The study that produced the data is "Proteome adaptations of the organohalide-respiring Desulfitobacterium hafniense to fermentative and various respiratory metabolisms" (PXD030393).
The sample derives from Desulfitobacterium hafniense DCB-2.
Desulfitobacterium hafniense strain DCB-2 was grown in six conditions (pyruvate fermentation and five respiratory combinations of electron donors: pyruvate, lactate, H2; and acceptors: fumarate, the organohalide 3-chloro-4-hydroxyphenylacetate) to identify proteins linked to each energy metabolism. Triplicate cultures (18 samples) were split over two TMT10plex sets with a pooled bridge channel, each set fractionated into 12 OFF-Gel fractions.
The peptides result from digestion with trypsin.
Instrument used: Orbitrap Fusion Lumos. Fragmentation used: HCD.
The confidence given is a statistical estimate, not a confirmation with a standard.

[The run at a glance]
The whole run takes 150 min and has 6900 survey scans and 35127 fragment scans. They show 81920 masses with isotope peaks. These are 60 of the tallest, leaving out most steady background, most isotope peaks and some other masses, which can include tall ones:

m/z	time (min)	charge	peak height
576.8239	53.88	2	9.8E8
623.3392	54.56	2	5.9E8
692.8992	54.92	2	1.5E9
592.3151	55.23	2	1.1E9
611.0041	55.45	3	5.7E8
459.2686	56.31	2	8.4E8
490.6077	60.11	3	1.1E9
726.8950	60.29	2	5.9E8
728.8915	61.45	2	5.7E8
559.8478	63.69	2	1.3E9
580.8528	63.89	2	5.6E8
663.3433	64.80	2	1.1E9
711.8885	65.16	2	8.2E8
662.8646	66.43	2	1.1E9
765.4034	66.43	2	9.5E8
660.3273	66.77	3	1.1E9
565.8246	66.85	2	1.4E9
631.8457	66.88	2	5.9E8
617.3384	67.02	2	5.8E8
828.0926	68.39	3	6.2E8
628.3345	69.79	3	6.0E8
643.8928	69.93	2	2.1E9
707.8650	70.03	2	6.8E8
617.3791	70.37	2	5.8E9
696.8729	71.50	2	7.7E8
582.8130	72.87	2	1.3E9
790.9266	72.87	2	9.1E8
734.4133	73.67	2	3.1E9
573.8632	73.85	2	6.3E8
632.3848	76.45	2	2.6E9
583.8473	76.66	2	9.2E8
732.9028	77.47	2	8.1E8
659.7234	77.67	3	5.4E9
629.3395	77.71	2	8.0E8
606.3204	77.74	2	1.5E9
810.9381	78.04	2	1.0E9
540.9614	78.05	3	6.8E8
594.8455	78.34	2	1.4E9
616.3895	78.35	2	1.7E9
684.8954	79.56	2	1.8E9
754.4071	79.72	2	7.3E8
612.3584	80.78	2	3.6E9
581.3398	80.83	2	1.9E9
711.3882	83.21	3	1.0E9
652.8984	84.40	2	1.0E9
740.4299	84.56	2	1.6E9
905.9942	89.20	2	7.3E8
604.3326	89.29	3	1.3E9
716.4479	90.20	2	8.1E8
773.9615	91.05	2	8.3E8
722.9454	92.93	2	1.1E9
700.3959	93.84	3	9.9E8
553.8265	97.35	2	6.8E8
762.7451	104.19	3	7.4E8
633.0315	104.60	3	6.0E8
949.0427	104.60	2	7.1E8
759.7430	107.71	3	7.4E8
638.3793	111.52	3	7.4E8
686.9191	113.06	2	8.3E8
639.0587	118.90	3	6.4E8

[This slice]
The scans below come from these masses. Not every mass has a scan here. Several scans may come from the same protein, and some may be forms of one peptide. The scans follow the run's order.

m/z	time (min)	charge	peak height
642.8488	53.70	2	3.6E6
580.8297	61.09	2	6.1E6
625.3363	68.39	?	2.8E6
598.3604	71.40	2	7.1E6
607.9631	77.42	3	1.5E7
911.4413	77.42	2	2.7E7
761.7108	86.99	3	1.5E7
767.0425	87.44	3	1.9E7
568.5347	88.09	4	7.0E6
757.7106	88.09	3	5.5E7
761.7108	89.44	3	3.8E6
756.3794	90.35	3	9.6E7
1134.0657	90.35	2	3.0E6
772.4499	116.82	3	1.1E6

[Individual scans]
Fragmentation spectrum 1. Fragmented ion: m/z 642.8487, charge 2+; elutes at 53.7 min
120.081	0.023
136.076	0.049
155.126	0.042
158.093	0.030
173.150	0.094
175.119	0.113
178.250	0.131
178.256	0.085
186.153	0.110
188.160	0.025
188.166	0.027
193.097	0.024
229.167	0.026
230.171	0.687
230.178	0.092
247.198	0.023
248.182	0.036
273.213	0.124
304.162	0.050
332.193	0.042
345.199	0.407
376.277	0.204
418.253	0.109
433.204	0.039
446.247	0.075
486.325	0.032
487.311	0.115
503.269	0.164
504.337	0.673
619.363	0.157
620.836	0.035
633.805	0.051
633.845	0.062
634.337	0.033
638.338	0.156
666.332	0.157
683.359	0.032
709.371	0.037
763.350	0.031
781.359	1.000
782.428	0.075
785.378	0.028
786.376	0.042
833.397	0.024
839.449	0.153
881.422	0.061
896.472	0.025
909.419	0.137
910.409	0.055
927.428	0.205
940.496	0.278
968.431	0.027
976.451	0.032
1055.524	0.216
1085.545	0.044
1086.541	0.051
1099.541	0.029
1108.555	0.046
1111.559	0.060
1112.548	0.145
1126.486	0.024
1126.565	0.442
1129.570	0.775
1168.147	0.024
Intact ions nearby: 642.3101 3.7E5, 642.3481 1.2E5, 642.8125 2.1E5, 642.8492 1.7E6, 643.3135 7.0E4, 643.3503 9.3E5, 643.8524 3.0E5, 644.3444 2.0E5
Assigned peaks: 376.277 (y1+ +K[TMT6plex]); 504.337 (y2+ +Q); 619.363 (y3+ +D); 782.428 (y4+ +Y); 839.449 (y5+ +G); 940.496 (y6+ +T); 345.199 (b1+ +[TMT6plex]-D); 446.247 (b2+ +T); 503.269 (b3+ +G); 666.332 (b4+ +Y); 781.359 (b5+ +D); 909.419 (b6+ +Q); 486.325 (y2-H2O+); 487.311 (y2-NH3+); 763.350 (b5-H2O+); 418.253 (a2+); 638.338 (a4+); 881.422 (a6+); 633.845 (precursor-H2O++); 634.337 (precursor-NH3++); 136.076 (Y immonium); 230.171 (intact tag)
Peptide: [TMT6plex]-DTGYDQK[TMT6plex] (0.99)
Source protein: Sulfur relay protein, TusE/DsrC/DsvC family (Dhaf_0261, B8G0R0)

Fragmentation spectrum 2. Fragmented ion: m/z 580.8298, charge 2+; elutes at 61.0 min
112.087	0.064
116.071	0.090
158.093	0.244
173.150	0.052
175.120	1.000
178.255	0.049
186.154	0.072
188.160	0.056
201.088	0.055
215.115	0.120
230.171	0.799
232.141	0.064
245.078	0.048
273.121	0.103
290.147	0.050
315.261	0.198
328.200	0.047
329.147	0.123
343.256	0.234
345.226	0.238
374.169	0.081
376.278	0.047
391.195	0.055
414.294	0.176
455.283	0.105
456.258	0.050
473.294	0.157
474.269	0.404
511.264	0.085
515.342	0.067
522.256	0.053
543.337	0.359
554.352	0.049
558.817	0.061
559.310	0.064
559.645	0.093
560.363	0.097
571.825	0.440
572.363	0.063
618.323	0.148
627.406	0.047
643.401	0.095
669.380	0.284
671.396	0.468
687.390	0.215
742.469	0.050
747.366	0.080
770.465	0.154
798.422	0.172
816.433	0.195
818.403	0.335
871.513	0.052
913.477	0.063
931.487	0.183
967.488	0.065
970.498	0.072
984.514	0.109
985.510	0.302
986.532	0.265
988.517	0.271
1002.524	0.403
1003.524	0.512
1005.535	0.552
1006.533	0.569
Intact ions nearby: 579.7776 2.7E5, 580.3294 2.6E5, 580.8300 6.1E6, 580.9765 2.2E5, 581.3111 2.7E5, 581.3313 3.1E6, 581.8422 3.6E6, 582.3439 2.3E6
Assigned peaks: 175.120 (y1+ +R); 290.147 (y2+ +D); 391.195 (y3+ +T); 618.323 (y5+ +QV); 747.366 (y6+ +E); 818.403 (y7+ +A); 343.256 (b1+ +[TMT6plex]-I); 414.294 (b2+ +A); 543.337 (b3+ +E); 671.396 (b4+ +Q); 770.465 (b5+ +V); 871.513 (b6+ +T); 986.532 (b7+ +D); 158.093 (y1-NH3+); 273.121 (y2-NH3+); 374.169 (y3-NH3+); 315.261 (a1+); 515.342 (a3+); 643.401 (a4+); 742.469 (a5+); 571.825 (precursor-H2O++); 329.147 (AEQ internal); 112.087 (R-NH3 immonium); 230.171 (intact tag)
Peptide: [TMT6plex]-IAEQVTDR (0.99)
Source protein: TIGR02677 family protein (Dhaf_2033, B8FRF5)

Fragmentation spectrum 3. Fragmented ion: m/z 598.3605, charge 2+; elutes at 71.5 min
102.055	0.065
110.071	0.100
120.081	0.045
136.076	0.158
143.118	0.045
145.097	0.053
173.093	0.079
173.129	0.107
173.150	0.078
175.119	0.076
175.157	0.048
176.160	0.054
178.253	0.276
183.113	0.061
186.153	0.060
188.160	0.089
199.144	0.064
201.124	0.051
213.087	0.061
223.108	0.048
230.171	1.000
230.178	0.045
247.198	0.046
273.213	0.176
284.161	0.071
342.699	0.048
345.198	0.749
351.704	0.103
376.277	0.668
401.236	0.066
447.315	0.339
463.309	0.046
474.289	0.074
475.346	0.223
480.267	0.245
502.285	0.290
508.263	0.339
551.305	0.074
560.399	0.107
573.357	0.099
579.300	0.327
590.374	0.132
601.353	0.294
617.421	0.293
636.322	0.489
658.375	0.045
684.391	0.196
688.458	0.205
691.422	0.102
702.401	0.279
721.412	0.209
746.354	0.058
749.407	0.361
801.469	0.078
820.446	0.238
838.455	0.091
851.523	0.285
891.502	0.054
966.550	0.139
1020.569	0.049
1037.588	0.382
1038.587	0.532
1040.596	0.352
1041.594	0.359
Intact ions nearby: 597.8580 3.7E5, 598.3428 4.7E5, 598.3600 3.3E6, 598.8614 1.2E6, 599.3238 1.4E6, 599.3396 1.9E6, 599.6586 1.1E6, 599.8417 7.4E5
Assigned peaks: 376.277 (y1+ +K[TMT6plex]); 447.315 (y2+ +A); 560.399 (y3+ +L); 617.421 (y4+ +G); 688.458 (y5+ +A); 851.523 (y6+ +Y); 345.198 (b1+ +[TMT6plex]-D); 508.263 (b2+ +Y); 579.300 (b3+ +A); 636.322 (b4+ +G); 749.407 (b5+ +L); 820.446 (b6+ +A); 480.267 (a2+); 551.305 (a3+); 721.412 (a5+); 136.076 (Y immonium); 230.171 (intact tag)
Peptide: [TMT6plex]-DYAGLAK[TMT6plex] (0.99)
Source protein: NADH-quinone oxidoreductase subunit N (nuoN, B8FRJ7)

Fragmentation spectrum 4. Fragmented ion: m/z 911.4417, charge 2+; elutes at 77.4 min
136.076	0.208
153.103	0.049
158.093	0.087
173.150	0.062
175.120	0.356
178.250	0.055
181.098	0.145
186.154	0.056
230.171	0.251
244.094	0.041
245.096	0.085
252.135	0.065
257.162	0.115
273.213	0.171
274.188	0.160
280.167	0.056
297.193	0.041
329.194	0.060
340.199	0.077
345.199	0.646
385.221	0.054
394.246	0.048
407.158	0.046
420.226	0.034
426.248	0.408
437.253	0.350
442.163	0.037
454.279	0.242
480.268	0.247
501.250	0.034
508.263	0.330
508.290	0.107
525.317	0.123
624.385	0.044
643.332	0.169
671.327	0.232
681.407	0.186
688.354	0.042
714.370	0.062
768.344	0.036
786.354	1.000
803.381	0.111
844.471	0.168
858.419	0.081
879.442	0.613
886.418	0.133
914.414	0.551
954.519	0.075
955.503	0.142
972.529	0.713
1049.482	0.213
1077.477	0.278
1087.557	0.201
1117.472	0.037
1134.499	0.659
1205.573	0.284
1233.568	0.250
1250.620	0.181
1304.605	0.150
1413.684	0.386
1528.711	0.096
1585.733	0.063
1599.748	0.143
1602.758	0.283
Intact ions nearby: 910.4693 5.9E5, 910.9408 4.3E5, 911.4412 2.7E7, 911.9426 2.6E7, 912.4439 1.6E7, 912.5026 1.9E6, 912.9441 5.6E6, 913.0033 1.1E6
Assigned peaks: 175.120 (y1+ +R); 274.188 (y2+ +V); 345.199 (b1+ +[TMT6plex]-D); 508.263 (b2+ +Y); 671.327 (b3+ +Y); 786.354 (b4+ +D); 914.414 (b5+ +Q); 1077.477 (b6+ +Y); 1134.499 (b7+ +G); 1233.568 (b8+ +V); 1304.605 (b9+ +A); 158.093 (y1-NH3+); 257.162 (y2-NH3+); 454.279 (y4-CH4SO+); 501.250 (y4-NH3+); 525.317 (y5-CH4SO+); 624.385 (y6-CH4SO+); 681.407 (y7-CH4SO+); 844.471 (y8-CH4SO+); 972.529 (y9-CH4SO+); 1087.557 (y10-CH4SO+); 1250.620 (y11-CH4SO+); 1413.684 (y12-CH4SO+); 768.344 (b4-H2O+); 1117.472 (b7-NH3+); 480.268 (a2+); 643.332 (a3+); 886.418 (a5+); 1049.482 (a6+); 1205.573 (a8+); 879.442 (precursor-CH4SO++); 244.094 (DQ internal); 245.096 (PM[Oxidation] internal); 407.158 (YDQ internal); 442.163 (YYD internal); 136.076 (Y immonium); 230.171 (intact tag)
Peptide: [TMT6plex]-DYYDQYGVAPM[Oxidation]VR (0.99)
Source protein: Sulfur relay protein, TusE/DsrC/DsvC family (Dhaf_0261, B8G0R0)

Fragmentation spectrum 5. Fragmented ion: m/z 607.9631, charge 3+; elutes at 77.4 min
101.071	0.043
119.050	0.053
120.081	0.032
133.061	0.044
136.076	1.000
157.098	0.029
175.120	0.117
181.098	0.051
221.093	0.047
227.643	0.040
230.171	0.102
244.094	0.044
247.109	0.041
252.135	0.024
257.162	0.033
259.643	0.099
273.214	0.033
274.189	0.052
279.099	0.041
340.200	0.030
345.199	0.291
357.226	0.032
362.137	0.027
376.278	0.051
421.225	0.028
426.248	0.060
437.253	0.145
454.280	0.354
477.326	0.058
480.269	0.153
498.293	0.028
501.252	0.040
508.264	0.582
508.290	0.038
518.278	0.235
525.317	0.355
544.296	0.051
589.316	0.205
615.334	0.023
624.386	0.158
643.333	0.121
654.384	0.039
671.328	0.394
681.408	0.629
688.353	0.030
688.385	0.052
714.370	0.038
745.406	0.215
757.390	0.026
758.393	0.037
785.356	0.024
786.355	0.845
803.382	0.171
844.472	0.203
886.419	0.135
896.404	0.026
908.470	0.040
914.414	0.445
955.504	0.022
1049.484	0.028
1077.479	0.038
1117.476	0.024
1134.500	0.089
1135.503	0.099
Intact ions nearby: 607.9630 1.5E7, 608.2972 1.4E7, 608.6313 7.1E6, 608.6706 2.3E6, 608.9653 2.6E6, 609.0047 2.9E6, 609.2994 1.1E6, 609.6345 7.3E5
Same neutral mass as scan 4, at another charge and at about the same time. Recurring here: that scan's b2+, b3+, b4+, b5+, b6+, b7+, y1+ and y2+.
Assigned peaks: 175.120 (y1+ +R); 274.189 (y2+ +V); 421.225 (y3+ +M[Oxidation]); 518.278 (y4+ +P); 259.643 (y4++); 589.316 (y5+ +A); 688.385 (y6+ +V); 745.406 (y7+ +G); 908.470 (y8+ +Y); 345.199 (b1+ +[TMT6plex]-D); 508.264 (b2+ +Y); 671.328 (b3+ +Y); 786.355 (b4+ +D); 914.414 (b5+ +Q); 1077.479 (b6+ +Y); 1134.500 (b7+ +G); 257.162 (y2-NH3+); 357.226 (y3-CH4SO+); 454.280 (y4-CH4SO+); 501.252 (y4-NH3+); 227.643 (y4-CH4SO++); 525.317 (y5-CH4SO+); 624.386 (y6-CH4SO+); 681.408 (y7-CH4SO+); 844.472 (y8-CH4SO+); 896.404 (b5-H2O+); 1117.476 (b7-NH3+); 480.269 (a2+); 643.333 (a3+); 886.419 (a5+); 1049.484 (a6+); 157.098 (GV internal); 221.093 (YG internal); 244.094 (DQ internal); 279.099 (YD internal); 101.071 (Q immonium); 136.076 (Y immonium); 230.171 (intact tag); 1135.503 (b7+ isotope)
Peptide: [TMT6plex]-DYYDQYGVAPM[Oxidation]VR (0.99)
Source protein: Sulfur relay protein, TusE/DsrC/DsvC family (Dhaf_0261, B8G0R0)

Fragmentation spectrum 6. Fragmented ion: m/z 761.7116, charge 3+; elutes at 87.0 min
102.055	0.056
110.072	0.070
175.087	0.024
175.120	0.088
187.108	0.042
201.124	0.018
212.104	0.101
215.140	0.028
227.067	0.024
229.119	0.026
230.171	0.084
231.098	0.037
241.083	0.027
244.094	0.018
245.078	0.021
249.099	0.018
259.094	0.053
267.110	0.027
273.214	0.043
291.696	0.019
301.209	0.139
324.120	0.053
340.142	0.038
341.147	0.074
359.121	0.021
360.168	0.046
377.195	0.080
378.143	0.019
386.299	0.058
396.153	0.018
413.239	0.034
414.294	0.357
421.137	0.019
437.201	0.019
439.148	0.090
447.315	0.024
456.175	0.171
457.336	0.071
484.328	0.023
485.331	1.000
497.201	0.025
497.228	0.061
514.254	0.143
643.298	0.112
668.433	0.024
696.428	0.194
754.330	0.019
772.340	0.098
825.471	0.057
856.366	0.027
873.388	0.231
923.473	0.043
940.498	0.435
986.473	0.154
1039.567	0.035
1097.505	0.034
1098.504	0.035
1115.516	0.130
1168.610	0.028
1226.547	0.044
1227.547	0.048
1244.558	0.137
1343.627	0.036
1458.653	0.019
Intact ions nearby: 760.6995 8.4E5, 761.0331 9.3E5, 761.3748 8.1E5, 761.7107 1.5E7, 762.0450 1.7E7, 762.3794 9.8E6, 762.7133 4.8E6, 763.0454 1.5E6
Assigned peaks: 175.120 (y1+ +R); 377.195 (y2+ +W[Oxidation]); 514.254 (y3+ +H); 643.298 (y4+ +E); 772.340 (y5+ +E); 873.388 (y6+ +T); 437.201 (y6++); 986.473 (y7+ +L); 1115.516 (y8+ +E); 1244.558 (y9+ +E); 1343.627 (y10+ +V); 1458.653 (y11+ +D); 301.209 (b1+ +[TMT6plex]-A); 414.294 (b2+ +L); 485.331 (b3+ +A); 696.428 (b5+ +PN); 825.471 (b6+ +E); 940.498 (b7+ +D); 1039.567 (b8+ +V); 1168.610 (b9+ +E); 360.168 (y2-NH3+); 497.228 (y3-NH3+); 754.330 (y5-H2O+); 856.366 (y6-NH3+); 1097.505 (y8-H2O+); 1226.547 (y9-H2O+); 923.473 (b7-NH3+); 273.214 (a1+); 386.299 (a2+); 457.336 (a3+); 668.433 (a5+); 201.124 (VE-CO internal); 212.104 (PN internal); 215.140 (LT internal); 227.067 (ED-H2O internal); 229.119 (VE internal); 231.098 (TE internal); 241.083 (EE-H2O internal); 244.094 (NE internal); 245.078 (ED internal); 249.099 (EH-H2O internal); 259.094 (EE internal); 267.110 (EH internal); 340.142 (HW[Oxidation] internal); 341.147 (PNE internal); 359.121 (NED internal); 378.143 (EEH-H2O internal); 396.153 (EEH internal); 456.175 (PNED internal); 497.201 (TEEH internal); 102.055 (E immonium); 110.072 (H immonium); 230.171 (intact tag); 1098.504 (y8-H2O+ isotope); 1227.547 (y9-H2O+ isotope)
Peptide: [TMT6plex]-ALAPNEDVEELTEEHW[Oxidation]R (0.90)
Source protein: Sulfur relay protein, TusE/DsrC/DsvC family (Dhaf_0261, B8G0R0)

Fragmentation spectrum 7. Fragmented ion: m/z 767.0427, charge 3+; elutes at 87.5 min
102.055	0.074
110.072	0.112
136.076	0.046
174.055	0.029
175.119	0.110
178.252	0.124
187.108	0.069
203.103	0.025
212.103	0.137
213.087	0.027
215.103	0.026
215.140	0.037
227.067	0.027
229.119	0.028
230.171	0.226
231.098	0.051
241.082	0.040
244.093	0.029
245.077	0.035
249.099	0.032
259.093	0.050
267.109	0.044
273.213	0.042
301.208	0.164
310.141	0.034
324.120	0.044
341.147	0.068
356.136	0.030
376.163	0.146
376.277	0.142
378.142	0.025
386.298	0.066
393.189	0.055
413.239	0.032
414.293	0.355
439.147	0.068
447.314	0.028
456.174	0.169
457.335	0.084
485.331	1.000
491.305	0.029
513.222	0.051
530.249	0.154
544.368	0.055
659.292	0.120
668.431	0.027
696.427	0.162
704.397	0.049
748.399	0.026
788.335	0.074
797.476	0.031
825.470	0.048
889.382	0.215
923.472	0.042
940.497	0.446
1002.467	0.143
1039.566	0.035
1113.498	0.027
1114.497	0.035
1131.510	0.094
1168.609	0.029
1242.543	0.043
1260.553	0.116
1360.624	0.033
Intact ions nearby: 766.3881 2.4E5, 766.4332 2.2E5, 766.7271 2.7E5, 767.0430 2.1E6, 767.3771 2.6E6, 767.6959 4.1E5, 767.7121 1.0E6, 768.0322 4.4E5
Relative to scan 6, this peptide measures about 15.99 Da heavier. Recurring here: scan 6's b2+, b3+, b5+, b6+, b7+, b8+, b9+ and y1+. Shifted by that mass: that scan's y2+ to 393.189, y3+ to 530.249, y4+ to 659.292, y5+ to 788.335, y6+ to 889.382.
Assigned peaks: 175.119 (y1+ +R); 393.189 (y2+ +W[Dioxidation]); 530.249 (y3+ +H); 659.292 (y4+ +E); 788.335 (y5+ +E); 889.382 (y6+ +T); 1002.467 (y7+ +L); 1131.510 (y8+ +E); 1260.553 (y9+ +E); 301.208 (b1+ +[TMT6plex]-A); 414.293 (b2+ +L); 485.331 (b3+ +A); 696.427 (b5+ +PN); 825.470 (b6+ +E); 940.497 (b7+ +D); 1039.566 (b8+ +V); 1168.609 (b9+ +E); 376.163 (y2-NH3+); 513.222 (y3-NH3+); 1113.498 (y8-H2O+); 1242.543 (y9-H2O+); 923.472 (b7-NH3+); 273.213 (a1+); 386.298 (a2+); 457.335 (a3+); 668.431 (a5+); 797.476 (a6+); 187.108 (DV-CO internal); 203.103 (TE-CO internal); 212.103 (PN internal); 213.087 (TE-H2O internal); 215.103 (DV internal); 215.140 (LT internal); 227.067 (ED-H2O internal); 229.119 (VE internal); 231.098 (TE internal); 241.082 (EE-H2O internal); 244.093 (NE internal); 245.077 (ED internal); 249.099 (EH-H2O internal); 259.093 (EE internal); 267.109 (EH internal); 341.147 (PNE internal); 356.136 (HW[Dioxidation] internal); 456.174 (PNED internal); 102.055 (E immonium); 110.072 (H immonium); 230.171 (intact tag); 1114.497 (y8-H2O+ isotope)
Peptide: [TMT6plex]-ALAPNEDVEELTEEHW[Dioxidation]R (0.90)
Source protein: Sulfur relay protein, TusE/DsrC/DsvC family (Dhaf_0261, B8G0R0)

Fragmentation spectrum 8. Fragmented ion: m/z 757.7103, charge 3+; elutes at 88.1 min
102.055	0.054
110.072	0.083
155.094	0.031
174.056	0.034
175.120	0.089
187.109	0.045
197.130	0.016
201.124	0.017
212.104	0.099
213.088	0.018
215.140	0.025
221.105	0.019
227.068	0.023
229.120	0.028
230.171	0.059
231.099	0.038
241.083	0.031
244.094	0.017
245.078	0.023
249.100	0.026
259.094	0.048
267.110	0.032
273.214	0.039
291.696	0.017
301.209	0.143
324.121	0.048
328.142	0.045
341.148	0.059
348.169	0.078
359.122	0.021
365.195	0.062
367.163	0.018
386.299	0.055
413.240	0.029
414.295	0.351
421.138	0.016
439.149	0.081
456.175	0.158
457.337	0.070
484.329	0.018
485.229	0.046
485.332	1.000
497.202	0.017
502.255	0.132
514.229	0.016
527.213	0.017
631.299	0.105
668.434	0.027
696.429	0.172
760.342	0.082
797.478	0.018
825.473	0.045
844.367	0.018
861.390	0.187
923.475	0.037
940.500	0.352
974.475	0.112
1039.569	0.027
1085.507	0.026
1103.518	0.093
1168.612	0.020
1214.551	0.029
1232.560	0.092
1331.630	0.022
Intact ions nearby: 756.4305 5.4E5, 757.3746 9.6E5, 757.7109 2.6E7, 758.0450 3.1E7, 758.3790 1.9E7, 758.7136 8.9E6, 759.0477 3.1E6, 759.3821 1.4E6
Against scan 6, this peptide measures about 12.00 Da lighter. The peaks in common include that scan's b2+, b3+, b5+, b6+, b7+, b8+, b9+ and y1+. Moved by the same mass: that scan's y2+ to 365.195, y3+ to 502.255, y4+ to 631.299, y5+ to 760.342, y6+ to 861.390.
Assigned peaks: 175.120 (y1+ +R); 365.195 (y2+ +W[Trp->Kynurenin]); 502.255 (y3+ +H); 631.299 (y4+ +E); 760.342 (y5+ +E); 861.390 (y6+ +T); 974.475 (y7+ +L); 1103.518 (y8+ +E); 1232.560 (y9+ +E); 1331.630 (y10+ +V); 301.209 (b1+ +[TMT6plex]-A); 414.295 (b2+ +L); 485.332 (b3+ +A); 696.429 (b5+ +PN); 825.473 (b6+ +E); 940.500 (b7+ +D); 1039.569 (b8+ +V); 1168.612 (b9+ +E); 348.169 (y2-NH3+); 485.229 (y3-NH3+); 844.367 (y6-NH3+); 1085.507 (y8-H2O+); 1214.551 (y9-H2O+); 923.475 (b7-NH3+); 273.214 (a1+); 386.299 (a2+); 457.337 (a3+); 668.434 (a5+); 797.478 (a6+); 197.130 (LT-H2O internal); 201.124 (VE-CO internal); 212.104 (PN internal); 213.088 (TE-H2O internal); 215.140 (LT internal); 227.068 (ED-H2O internal); 229.120 (VE internal); 231.099 (TE internal); 241.083 (EE-H2O internal); 244.094 (NE internal); 245.078 (ED internal); 249.100 (EH-H2O internal); 259.094 (EE internal); 267.110 (EH internal); 328.142 (HW[Trp->Kynurenin] internal); 341.148 (PNE internal); 359.122 (NED internal); 456.175 (PNED internal); 497.202 (TEEH internal); 102.055 (E immonium); 110.072 (H immonium); 230.171 (intact tag)
Peptide: [TMT6plex]-ALAPNEDVEELTEEHW[Trp->Kynurenin]R (0.90)
Source protein: Sulfur relay protein, TusE/DsrC/DsvC family (Dhaf_0261, B8G0R0)

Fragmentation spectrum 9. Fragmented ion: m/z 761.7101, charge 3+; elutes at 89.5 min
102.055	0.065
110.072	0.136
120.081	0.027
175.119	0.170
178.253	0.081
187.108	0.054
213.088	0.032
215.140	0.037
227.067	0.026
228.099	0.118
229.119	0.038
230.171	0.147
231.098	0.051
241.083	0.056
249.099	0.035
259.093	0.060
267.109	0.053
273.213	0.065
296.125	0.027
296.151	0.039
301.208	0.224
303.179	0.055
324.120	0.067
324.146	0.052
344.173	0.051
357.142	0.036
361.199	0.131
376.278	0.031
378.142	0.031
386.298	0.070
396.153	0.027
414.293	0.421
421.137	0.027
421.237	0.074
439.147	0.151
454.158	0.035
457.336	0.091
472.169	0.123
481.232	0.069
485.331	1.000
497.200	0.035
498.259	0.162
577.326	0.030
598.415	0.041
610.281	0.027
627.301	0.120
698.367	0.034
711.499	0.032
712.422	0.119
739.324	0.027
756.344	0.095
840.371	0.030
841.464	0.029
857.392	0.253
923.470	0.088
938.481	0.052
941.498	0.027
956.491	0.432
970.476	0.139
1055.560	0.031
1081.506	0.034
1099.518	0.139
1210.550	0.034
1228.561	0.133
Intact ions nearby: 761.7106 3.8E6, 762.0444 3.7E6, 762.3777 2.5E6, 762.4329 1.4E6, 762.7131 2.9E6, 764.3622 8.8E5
The same precursor as scan 6, but 2 min later. A modification may sit on another residue here, which would move the fragments between the two sites. Recurring here: scan 6's b1+, b2+, b3+ and y1+.
Assigned peaks: 175.119 (y1+ +R); 361.199 (y2+ +W); 498.259 (y3+ +H); 627.301 (y4+ +E); 756.344 (y5+ +E); 857.392 (y6+ +T); 970.476 (y7+ +L); 1099.518 (y8+ +E); 1228.561 (y9+ +E); 301.208 (b1+ +[TMT6plex]-A); 414.293 (b2+ +L); 485.331 (b3+ +A); 712.422 (b5+ +P[Oxidation]N); 841.464 (b6+ +E); 956.491 (b7+ +D); 1055.560 (b8+ +V); 344.173 (y2-NH3+); 481.232 (y3-NH3+); 610.281 (y4-NH3+); 739.324 (y5-NH3+); 840.371 (y6-NH3+); 1081.506 (y8-H2O+); 1210.550 (y9-H2O+); 938.481 (b7-H2O+); 273.213 (a1+); 386.298 (a2+); 457.336 (a3+); 213.088 (TE-H2O internal); 215.140 (LT internal); 228.099 (P[Oxidation]N internal); 229.119 (VE internal); 231.098 (TE internal); 241.083 (EE-H2O internal); 249.099 (EH-H2O internal); 259.093 (EE internal); 267.109 (EH internal); 296.151 (HW-CO internal); 324.146 (HW internal); 357.142 (P[Oxidation]NE internal); 378.142 (EEH-H2O internal); 396.153 (EEH internal); 472.169 (P[Oxidation]NED internal); 497.200 (TEEH internal); 102.055 (E immonium); 110.072 (H immonium); 230.171 (intact tag)
Peptide: [TMT6plex]-ALAP[Oxidation]NEDVEELTEEHWR (0.75)
Source protein: Sulfur relay protein, TusE/DsrC/DsvC family (Dhaf_0261, B8G0R0), if the peptide is right

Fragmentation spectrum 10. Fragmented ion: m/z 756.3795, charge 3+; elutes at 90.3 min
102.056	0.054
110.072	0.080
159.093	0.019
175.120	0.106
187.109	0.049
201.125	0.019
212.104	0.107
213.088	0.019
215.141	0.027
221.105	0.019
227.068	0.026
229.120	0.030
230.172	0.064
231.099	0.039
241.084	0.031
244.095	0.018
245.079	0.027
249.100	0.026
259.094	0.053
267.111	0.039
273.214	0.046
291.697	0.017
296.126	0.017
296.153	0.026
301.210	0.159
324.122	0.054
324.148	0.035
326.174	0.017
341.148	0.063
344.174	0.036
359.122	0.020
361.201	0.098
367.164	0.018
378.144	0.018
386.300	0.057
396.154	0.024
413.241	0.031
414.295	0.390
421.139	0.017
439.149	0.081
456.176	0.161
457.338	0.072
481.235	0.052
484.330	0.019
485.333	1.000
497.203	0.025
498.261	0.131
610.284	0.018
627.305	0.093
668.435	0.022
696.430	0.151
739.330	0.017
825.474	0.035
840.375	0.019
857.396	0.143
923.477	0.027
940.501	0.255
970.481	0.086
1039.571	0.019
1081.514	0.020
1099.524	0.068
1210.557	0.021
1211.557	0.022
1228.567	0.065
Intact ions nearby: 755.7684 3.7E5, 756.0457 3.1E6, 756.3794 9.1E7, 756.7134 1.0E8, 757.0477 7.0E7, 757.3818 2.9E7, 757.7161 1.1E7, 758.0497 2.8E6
Compared with scan 8, this peptide measures about 3.99 Da lighter. Shared peaks include scan 8's b1+, b2+, b3+, b5+, b6+, b7+, b8+ and y1+. Shifted by that mass: that scan's y2+ to 361.201, y3+ to 498.261, y4+ to 627.305, y6+ to 857.396, y7+ to 970.481.
Assigned peaks: 175.120 (y1+ +R); 361.201 (y2+ +W); 498.261 (y3+ +H); 627.305 (y4+ +E); 857.396 (y6+ +TE); 970.481 (y7+ +L); 1099.524 (y8+ +E); 1228.567 (y9+ +E); 301.210 (b1+ +[TMT6plex]-A); 414.295 (b2+ +L); 485.333 (b3+ +A); 696.430 (b5+ +PN); 825.474 (b6+ +E); 940.501 (b7+ +D); 1039.571 (b8+ +V); 344.174 (y2-NH3+); 481.235 (y3-NH3+); 610.284 (y4-NH3+); 840.375 (y6-NH3+); 1081.514 (y8-H2O+); 1210.557 (y9-H2O+); 923.477 (b7-NH3+); 273.214 (a1+); 386.300 (a2+); 457.338 (a3+); 668.435 (a5+); 201.125 (VE-CO internal); 212.104 (PN internal); 213.088 (TE-H2O internal); 215.141 (LT internal); 227.068 (ED-H2O internal); 229.120 (VE internal); 231.099 (TE internal); 241.084 (EE-H2O internal); 244.095 (NE internal); 245.079 (ED internal); 249.100 (EH-H2O internal); 259.094 (EE internal); 267.111 (EH internal); 296.153 (HW-CO internal); 324.148 (HW internal); 341.148 (PNE internal); 359.122 (NED internal); 378.144 (EEH-H2O internal); 396.154 (EEH internal); 456.176 (PNED internal); 497.203 (TEEH internal); 102.056 (E immonium); 110.072 (H immonium); 159.093 (W immonium); 230.172 (intact tag); 1211.557 (y9-H2O+ isotope)
Peptide: [TMT6plex]-ALAPNEDVEELTEEHWR (0.99)
Source protein: Sulfur relay protein, TusE/DsrC/DsvC family (Dhaf_0261, B8G0R0)

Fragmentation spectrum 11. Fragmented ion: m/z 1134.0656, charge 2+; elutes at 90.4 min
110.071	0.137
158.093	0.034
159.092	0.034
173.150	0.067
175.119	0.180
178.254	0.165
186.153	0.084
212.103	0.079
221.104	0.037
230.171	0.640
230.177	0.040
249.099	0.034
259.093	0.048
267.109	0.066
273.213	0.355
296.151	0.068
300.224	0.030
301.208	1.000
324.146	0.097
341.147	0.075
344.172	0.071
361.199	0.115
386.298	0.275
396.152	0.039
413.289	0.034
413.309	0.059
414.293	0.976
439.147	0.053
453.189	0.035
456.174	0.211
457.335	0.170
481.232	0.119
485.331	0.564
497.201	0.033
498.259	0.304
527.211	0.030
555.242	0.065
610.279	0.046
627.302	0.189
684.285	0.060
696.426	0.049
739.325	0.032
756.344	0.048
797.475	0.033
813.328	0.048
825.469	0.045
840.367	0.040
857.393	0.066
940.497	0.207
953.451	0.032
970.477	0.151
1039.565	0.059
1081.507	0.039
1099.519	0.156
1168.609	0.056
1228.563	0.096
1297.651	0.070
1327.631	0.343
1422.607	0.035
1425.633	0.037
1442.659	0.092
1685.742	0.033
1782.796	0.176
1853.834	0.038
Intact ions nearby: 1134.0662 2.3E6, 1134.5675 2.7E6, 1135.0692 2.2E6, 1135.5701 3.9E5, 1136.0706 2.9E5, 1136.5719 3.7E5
The same neutral mass as scan 10, in a different charge state and at about the same time. The peaks in common include scan 10's y1+, y2+, y3+, y4+, y6+, y7+, y8+ and y9+.
Assigned peaks: 175.119 (y1+ +R); 361.199 (y2+ +W); 498.259 (y3+ +H); 627.302 (y4+ +E); 756.344 (y5+ +E); 857.393 (y6+ +T); 970.477 (y7+ +L); 1099.519 (y8+ +E); 1228.563 (y9+ +E); 1327.631 (y10+ +V); 1442.659 (y11+ +D); 1685.742 (y13+ +NE); 1782.796 (y14+ +P); 1853.834 (y15+ +A); 301.208 (b1+ +[TMT6plex]-A); 414.293 (b2+ +L); 485.331 (b3+ +A); 696.426 (b5+ +PN); 825.469 (b6+ +E); 940.497 (b7+ +D); 1039.565 (b8+ +V); 1168.609 (b9+ +E); 1297.651 (b10+ +E); 158.093 (y1-NH3+); 344.172 (y2-NH3+); 481.232 (y3-NH3+); 610.279 (y4-NH3+); 739.325 (y5-NH3+); 840.367 (y6-NH3+); 953.451 (y7-NH3+); 1081.507 (y8-H2O+); 1425.633 (y11-NH3+); 273.213 (a1+); 386.298 (a2+); 457.335 (a3+); 797.475 (a6+); 212.103 (PN internal); 249.099 (EH-H2O internal); 259.093 (EE internal); 267.109 (EH internal); 296.151 (HW-CO internal); 324.146 (HW internal); 341.147 (PNE internal); 396.152 (EEH internal); 453.189 (EHW internal); 456.174 (PNED internal); 497.201 (TEEH internal); 555.242 (PNEDV internal); 684.285 (PNEDVE internal); 110.071 (H immonium); 159.092 (W immonium); 230.171 (intact tag)
Peptide: [TMT6plex]-ALAPNEDVEELTEEHWR (0.99)
Source protein: Sulfur relay protein, TusE/DsrC/DsvC family (Dhaf_0261, B8G0R0)

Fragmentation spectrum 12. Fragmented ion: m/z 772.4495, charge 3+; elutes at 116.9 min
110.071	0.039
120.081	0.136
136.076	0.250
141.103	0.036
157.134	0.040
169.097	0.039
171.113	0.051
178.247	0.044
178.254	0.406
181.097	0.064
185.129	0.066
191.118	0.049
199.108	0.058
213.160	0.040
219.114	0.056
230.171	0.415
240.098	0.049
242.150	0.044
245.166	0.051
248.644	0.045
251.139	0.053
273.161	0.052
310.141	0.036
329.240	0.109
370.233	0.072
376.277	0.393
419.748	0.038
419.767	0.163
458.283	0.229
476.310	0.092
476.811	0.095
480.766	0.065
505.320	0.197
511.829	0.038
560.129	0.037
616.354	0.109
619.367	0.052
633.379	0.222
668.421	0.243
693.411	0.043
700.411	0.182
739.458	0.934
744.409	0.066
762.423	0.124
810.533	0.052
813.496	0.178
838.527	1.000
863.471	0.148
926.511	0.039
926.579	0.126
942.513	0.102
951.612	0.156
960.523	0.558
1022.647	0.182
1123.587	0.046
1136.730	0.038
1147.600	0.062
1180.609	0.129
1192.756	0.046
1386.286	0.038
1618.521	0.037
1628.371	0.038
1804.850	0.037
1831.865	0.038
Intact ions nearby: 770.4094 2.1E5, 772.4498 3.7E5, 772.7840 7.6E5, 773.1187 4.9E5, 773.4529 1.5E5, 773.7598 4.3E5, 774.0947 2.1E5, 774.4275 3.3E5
Assigned peaks: 376.277 (y1+ +K[TMT6plex]); 505.320 (y2+ +E); 633.379 (y3+ +Q); 762.423 (y4+ +E); 863.471 (y5+ +T); 960.523 (y6+ +P); 480.766 (y6++); 1123.587 (y7+ +Y); 1180.609 (y8+ +G); 329.240 (b1+ +[TMT6plex]-V); 458.283 (b2+ +E); 668.421 (b4+ +PL); 739.458 (b5+ +A); 838.527 (b6+ +V); 951.612 (b7+ +I); 1022.647 (b8+ +A); 1192.756 (b10+ +LG); 616.354 (y3-NH3+); 744.409 (y4-H2O+); 942.513 (y6-H2O+); 810.533 (a6+); 157.134 (LA-CO internal); 171.113 (AV internal); 181.097 (PT-H2O internal); 185.129 (LA internal); 199.108 (PT internal); 213.160 (VI internal); 242.150 (ALG internal); 136.076 (Y immonium); 230.171 (intact tag)
Peptide: [TMT6plex]-VEPLAVIALGYPTEQEK[TMT6plex] (0.99)
Source protein: Nitroreductase (Dhaf_0115, B8FZA1)

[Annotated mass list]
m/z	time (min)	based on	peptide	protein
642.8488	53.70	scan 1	[TMT6plex]-DTGYDQK[TMT6plex]	Sulfur relay protein, TusE/DsrC/DsvC family (B8G0R0)
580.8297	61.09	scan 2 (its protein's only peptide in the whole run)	[TMT6plex]-IAEQVTDR	TIGR02677 family protein (B8FRF5) (rests on one peptide)
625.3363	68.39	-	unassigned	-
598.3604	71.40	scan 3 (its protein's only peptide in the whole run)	[TMT6plex]-DYAGLAK[TMT6plex]	nuoN (rests on one peptide)
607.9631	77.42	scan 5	[TMT6plex]-DYYDQYGVAPM[Oxidation]VR	Sulfur relay protein, TusE/DsrC/DsvC family (B8G0R0)
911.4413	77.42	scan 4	[TMT6plex]-DYYDQYGVAPM[Oxidation]VR	Sulfur relay protein, TusE/DsrC/DsvC family (B8G0R0)
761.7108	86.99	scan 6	[TMT6plex]-ALAPNEDVEELTEEHW[Oxidation]R	Sulfur relay protein, TusE/DsrC/DsvC family (B8G0R0)
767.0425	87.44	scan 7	[TMT6plex]-ALAPNEDVEELTEEHW[Dioxidation]R	Sulfur relay protein, TusE/DsrC/DsvC family (B8G0R0)
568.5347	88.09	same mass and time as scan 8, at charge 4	[TMT6plex]-ALAPNEDVEELTEEHW[Trp->Kynurenin]R	Sulfur relay protein, TusE/DsrC/DsvC family (B8G0R0)
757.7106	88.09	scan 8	[TMT6plex]-ALAPNEDVEELTEEHW[Trp->Kynurenin]R	Sulfur relay protein, TusE/DsrC/DsvC family (B8G0R0)
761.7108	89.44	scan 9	[TMT6plex]-ALAP[Oxidation]NEDVEELTEEHWR (uncertain)	Sulfur relay protein, TusE/DsrC/DsvC family (B8G0R0), if the peptide is right
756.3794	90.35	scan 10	[TMT6plex]-ALAPNEDVEELTEEHWR	Sulfur relay protein, TusE/DsrC/DsvC family (B8G0R0)
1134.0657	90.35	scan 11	[TMT6plex]-ALAPNEDVEELTEEHWR	Sulfur relay protein, TusE/DsrC/DsvC family (B8G0R0)
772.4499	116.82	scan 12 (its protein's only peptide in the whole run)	[TMT6plex]-VEPLAVIALGYPTEQEK[TMT6plex]	Nitroreductase (B8FZA1) (rests on one peptide)

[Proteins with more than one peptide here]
- Scans 1, 4, 5, 6, 7, 8, 10 and 11: 3 peptides of Sulfur relay protein, TusE/DsrC/DsvC family (Dhaf_0261, B8G0R0). These scans cover residues 32-48, 55-67 and 72-78 of its 105 residues. Scan 9 may belong here too.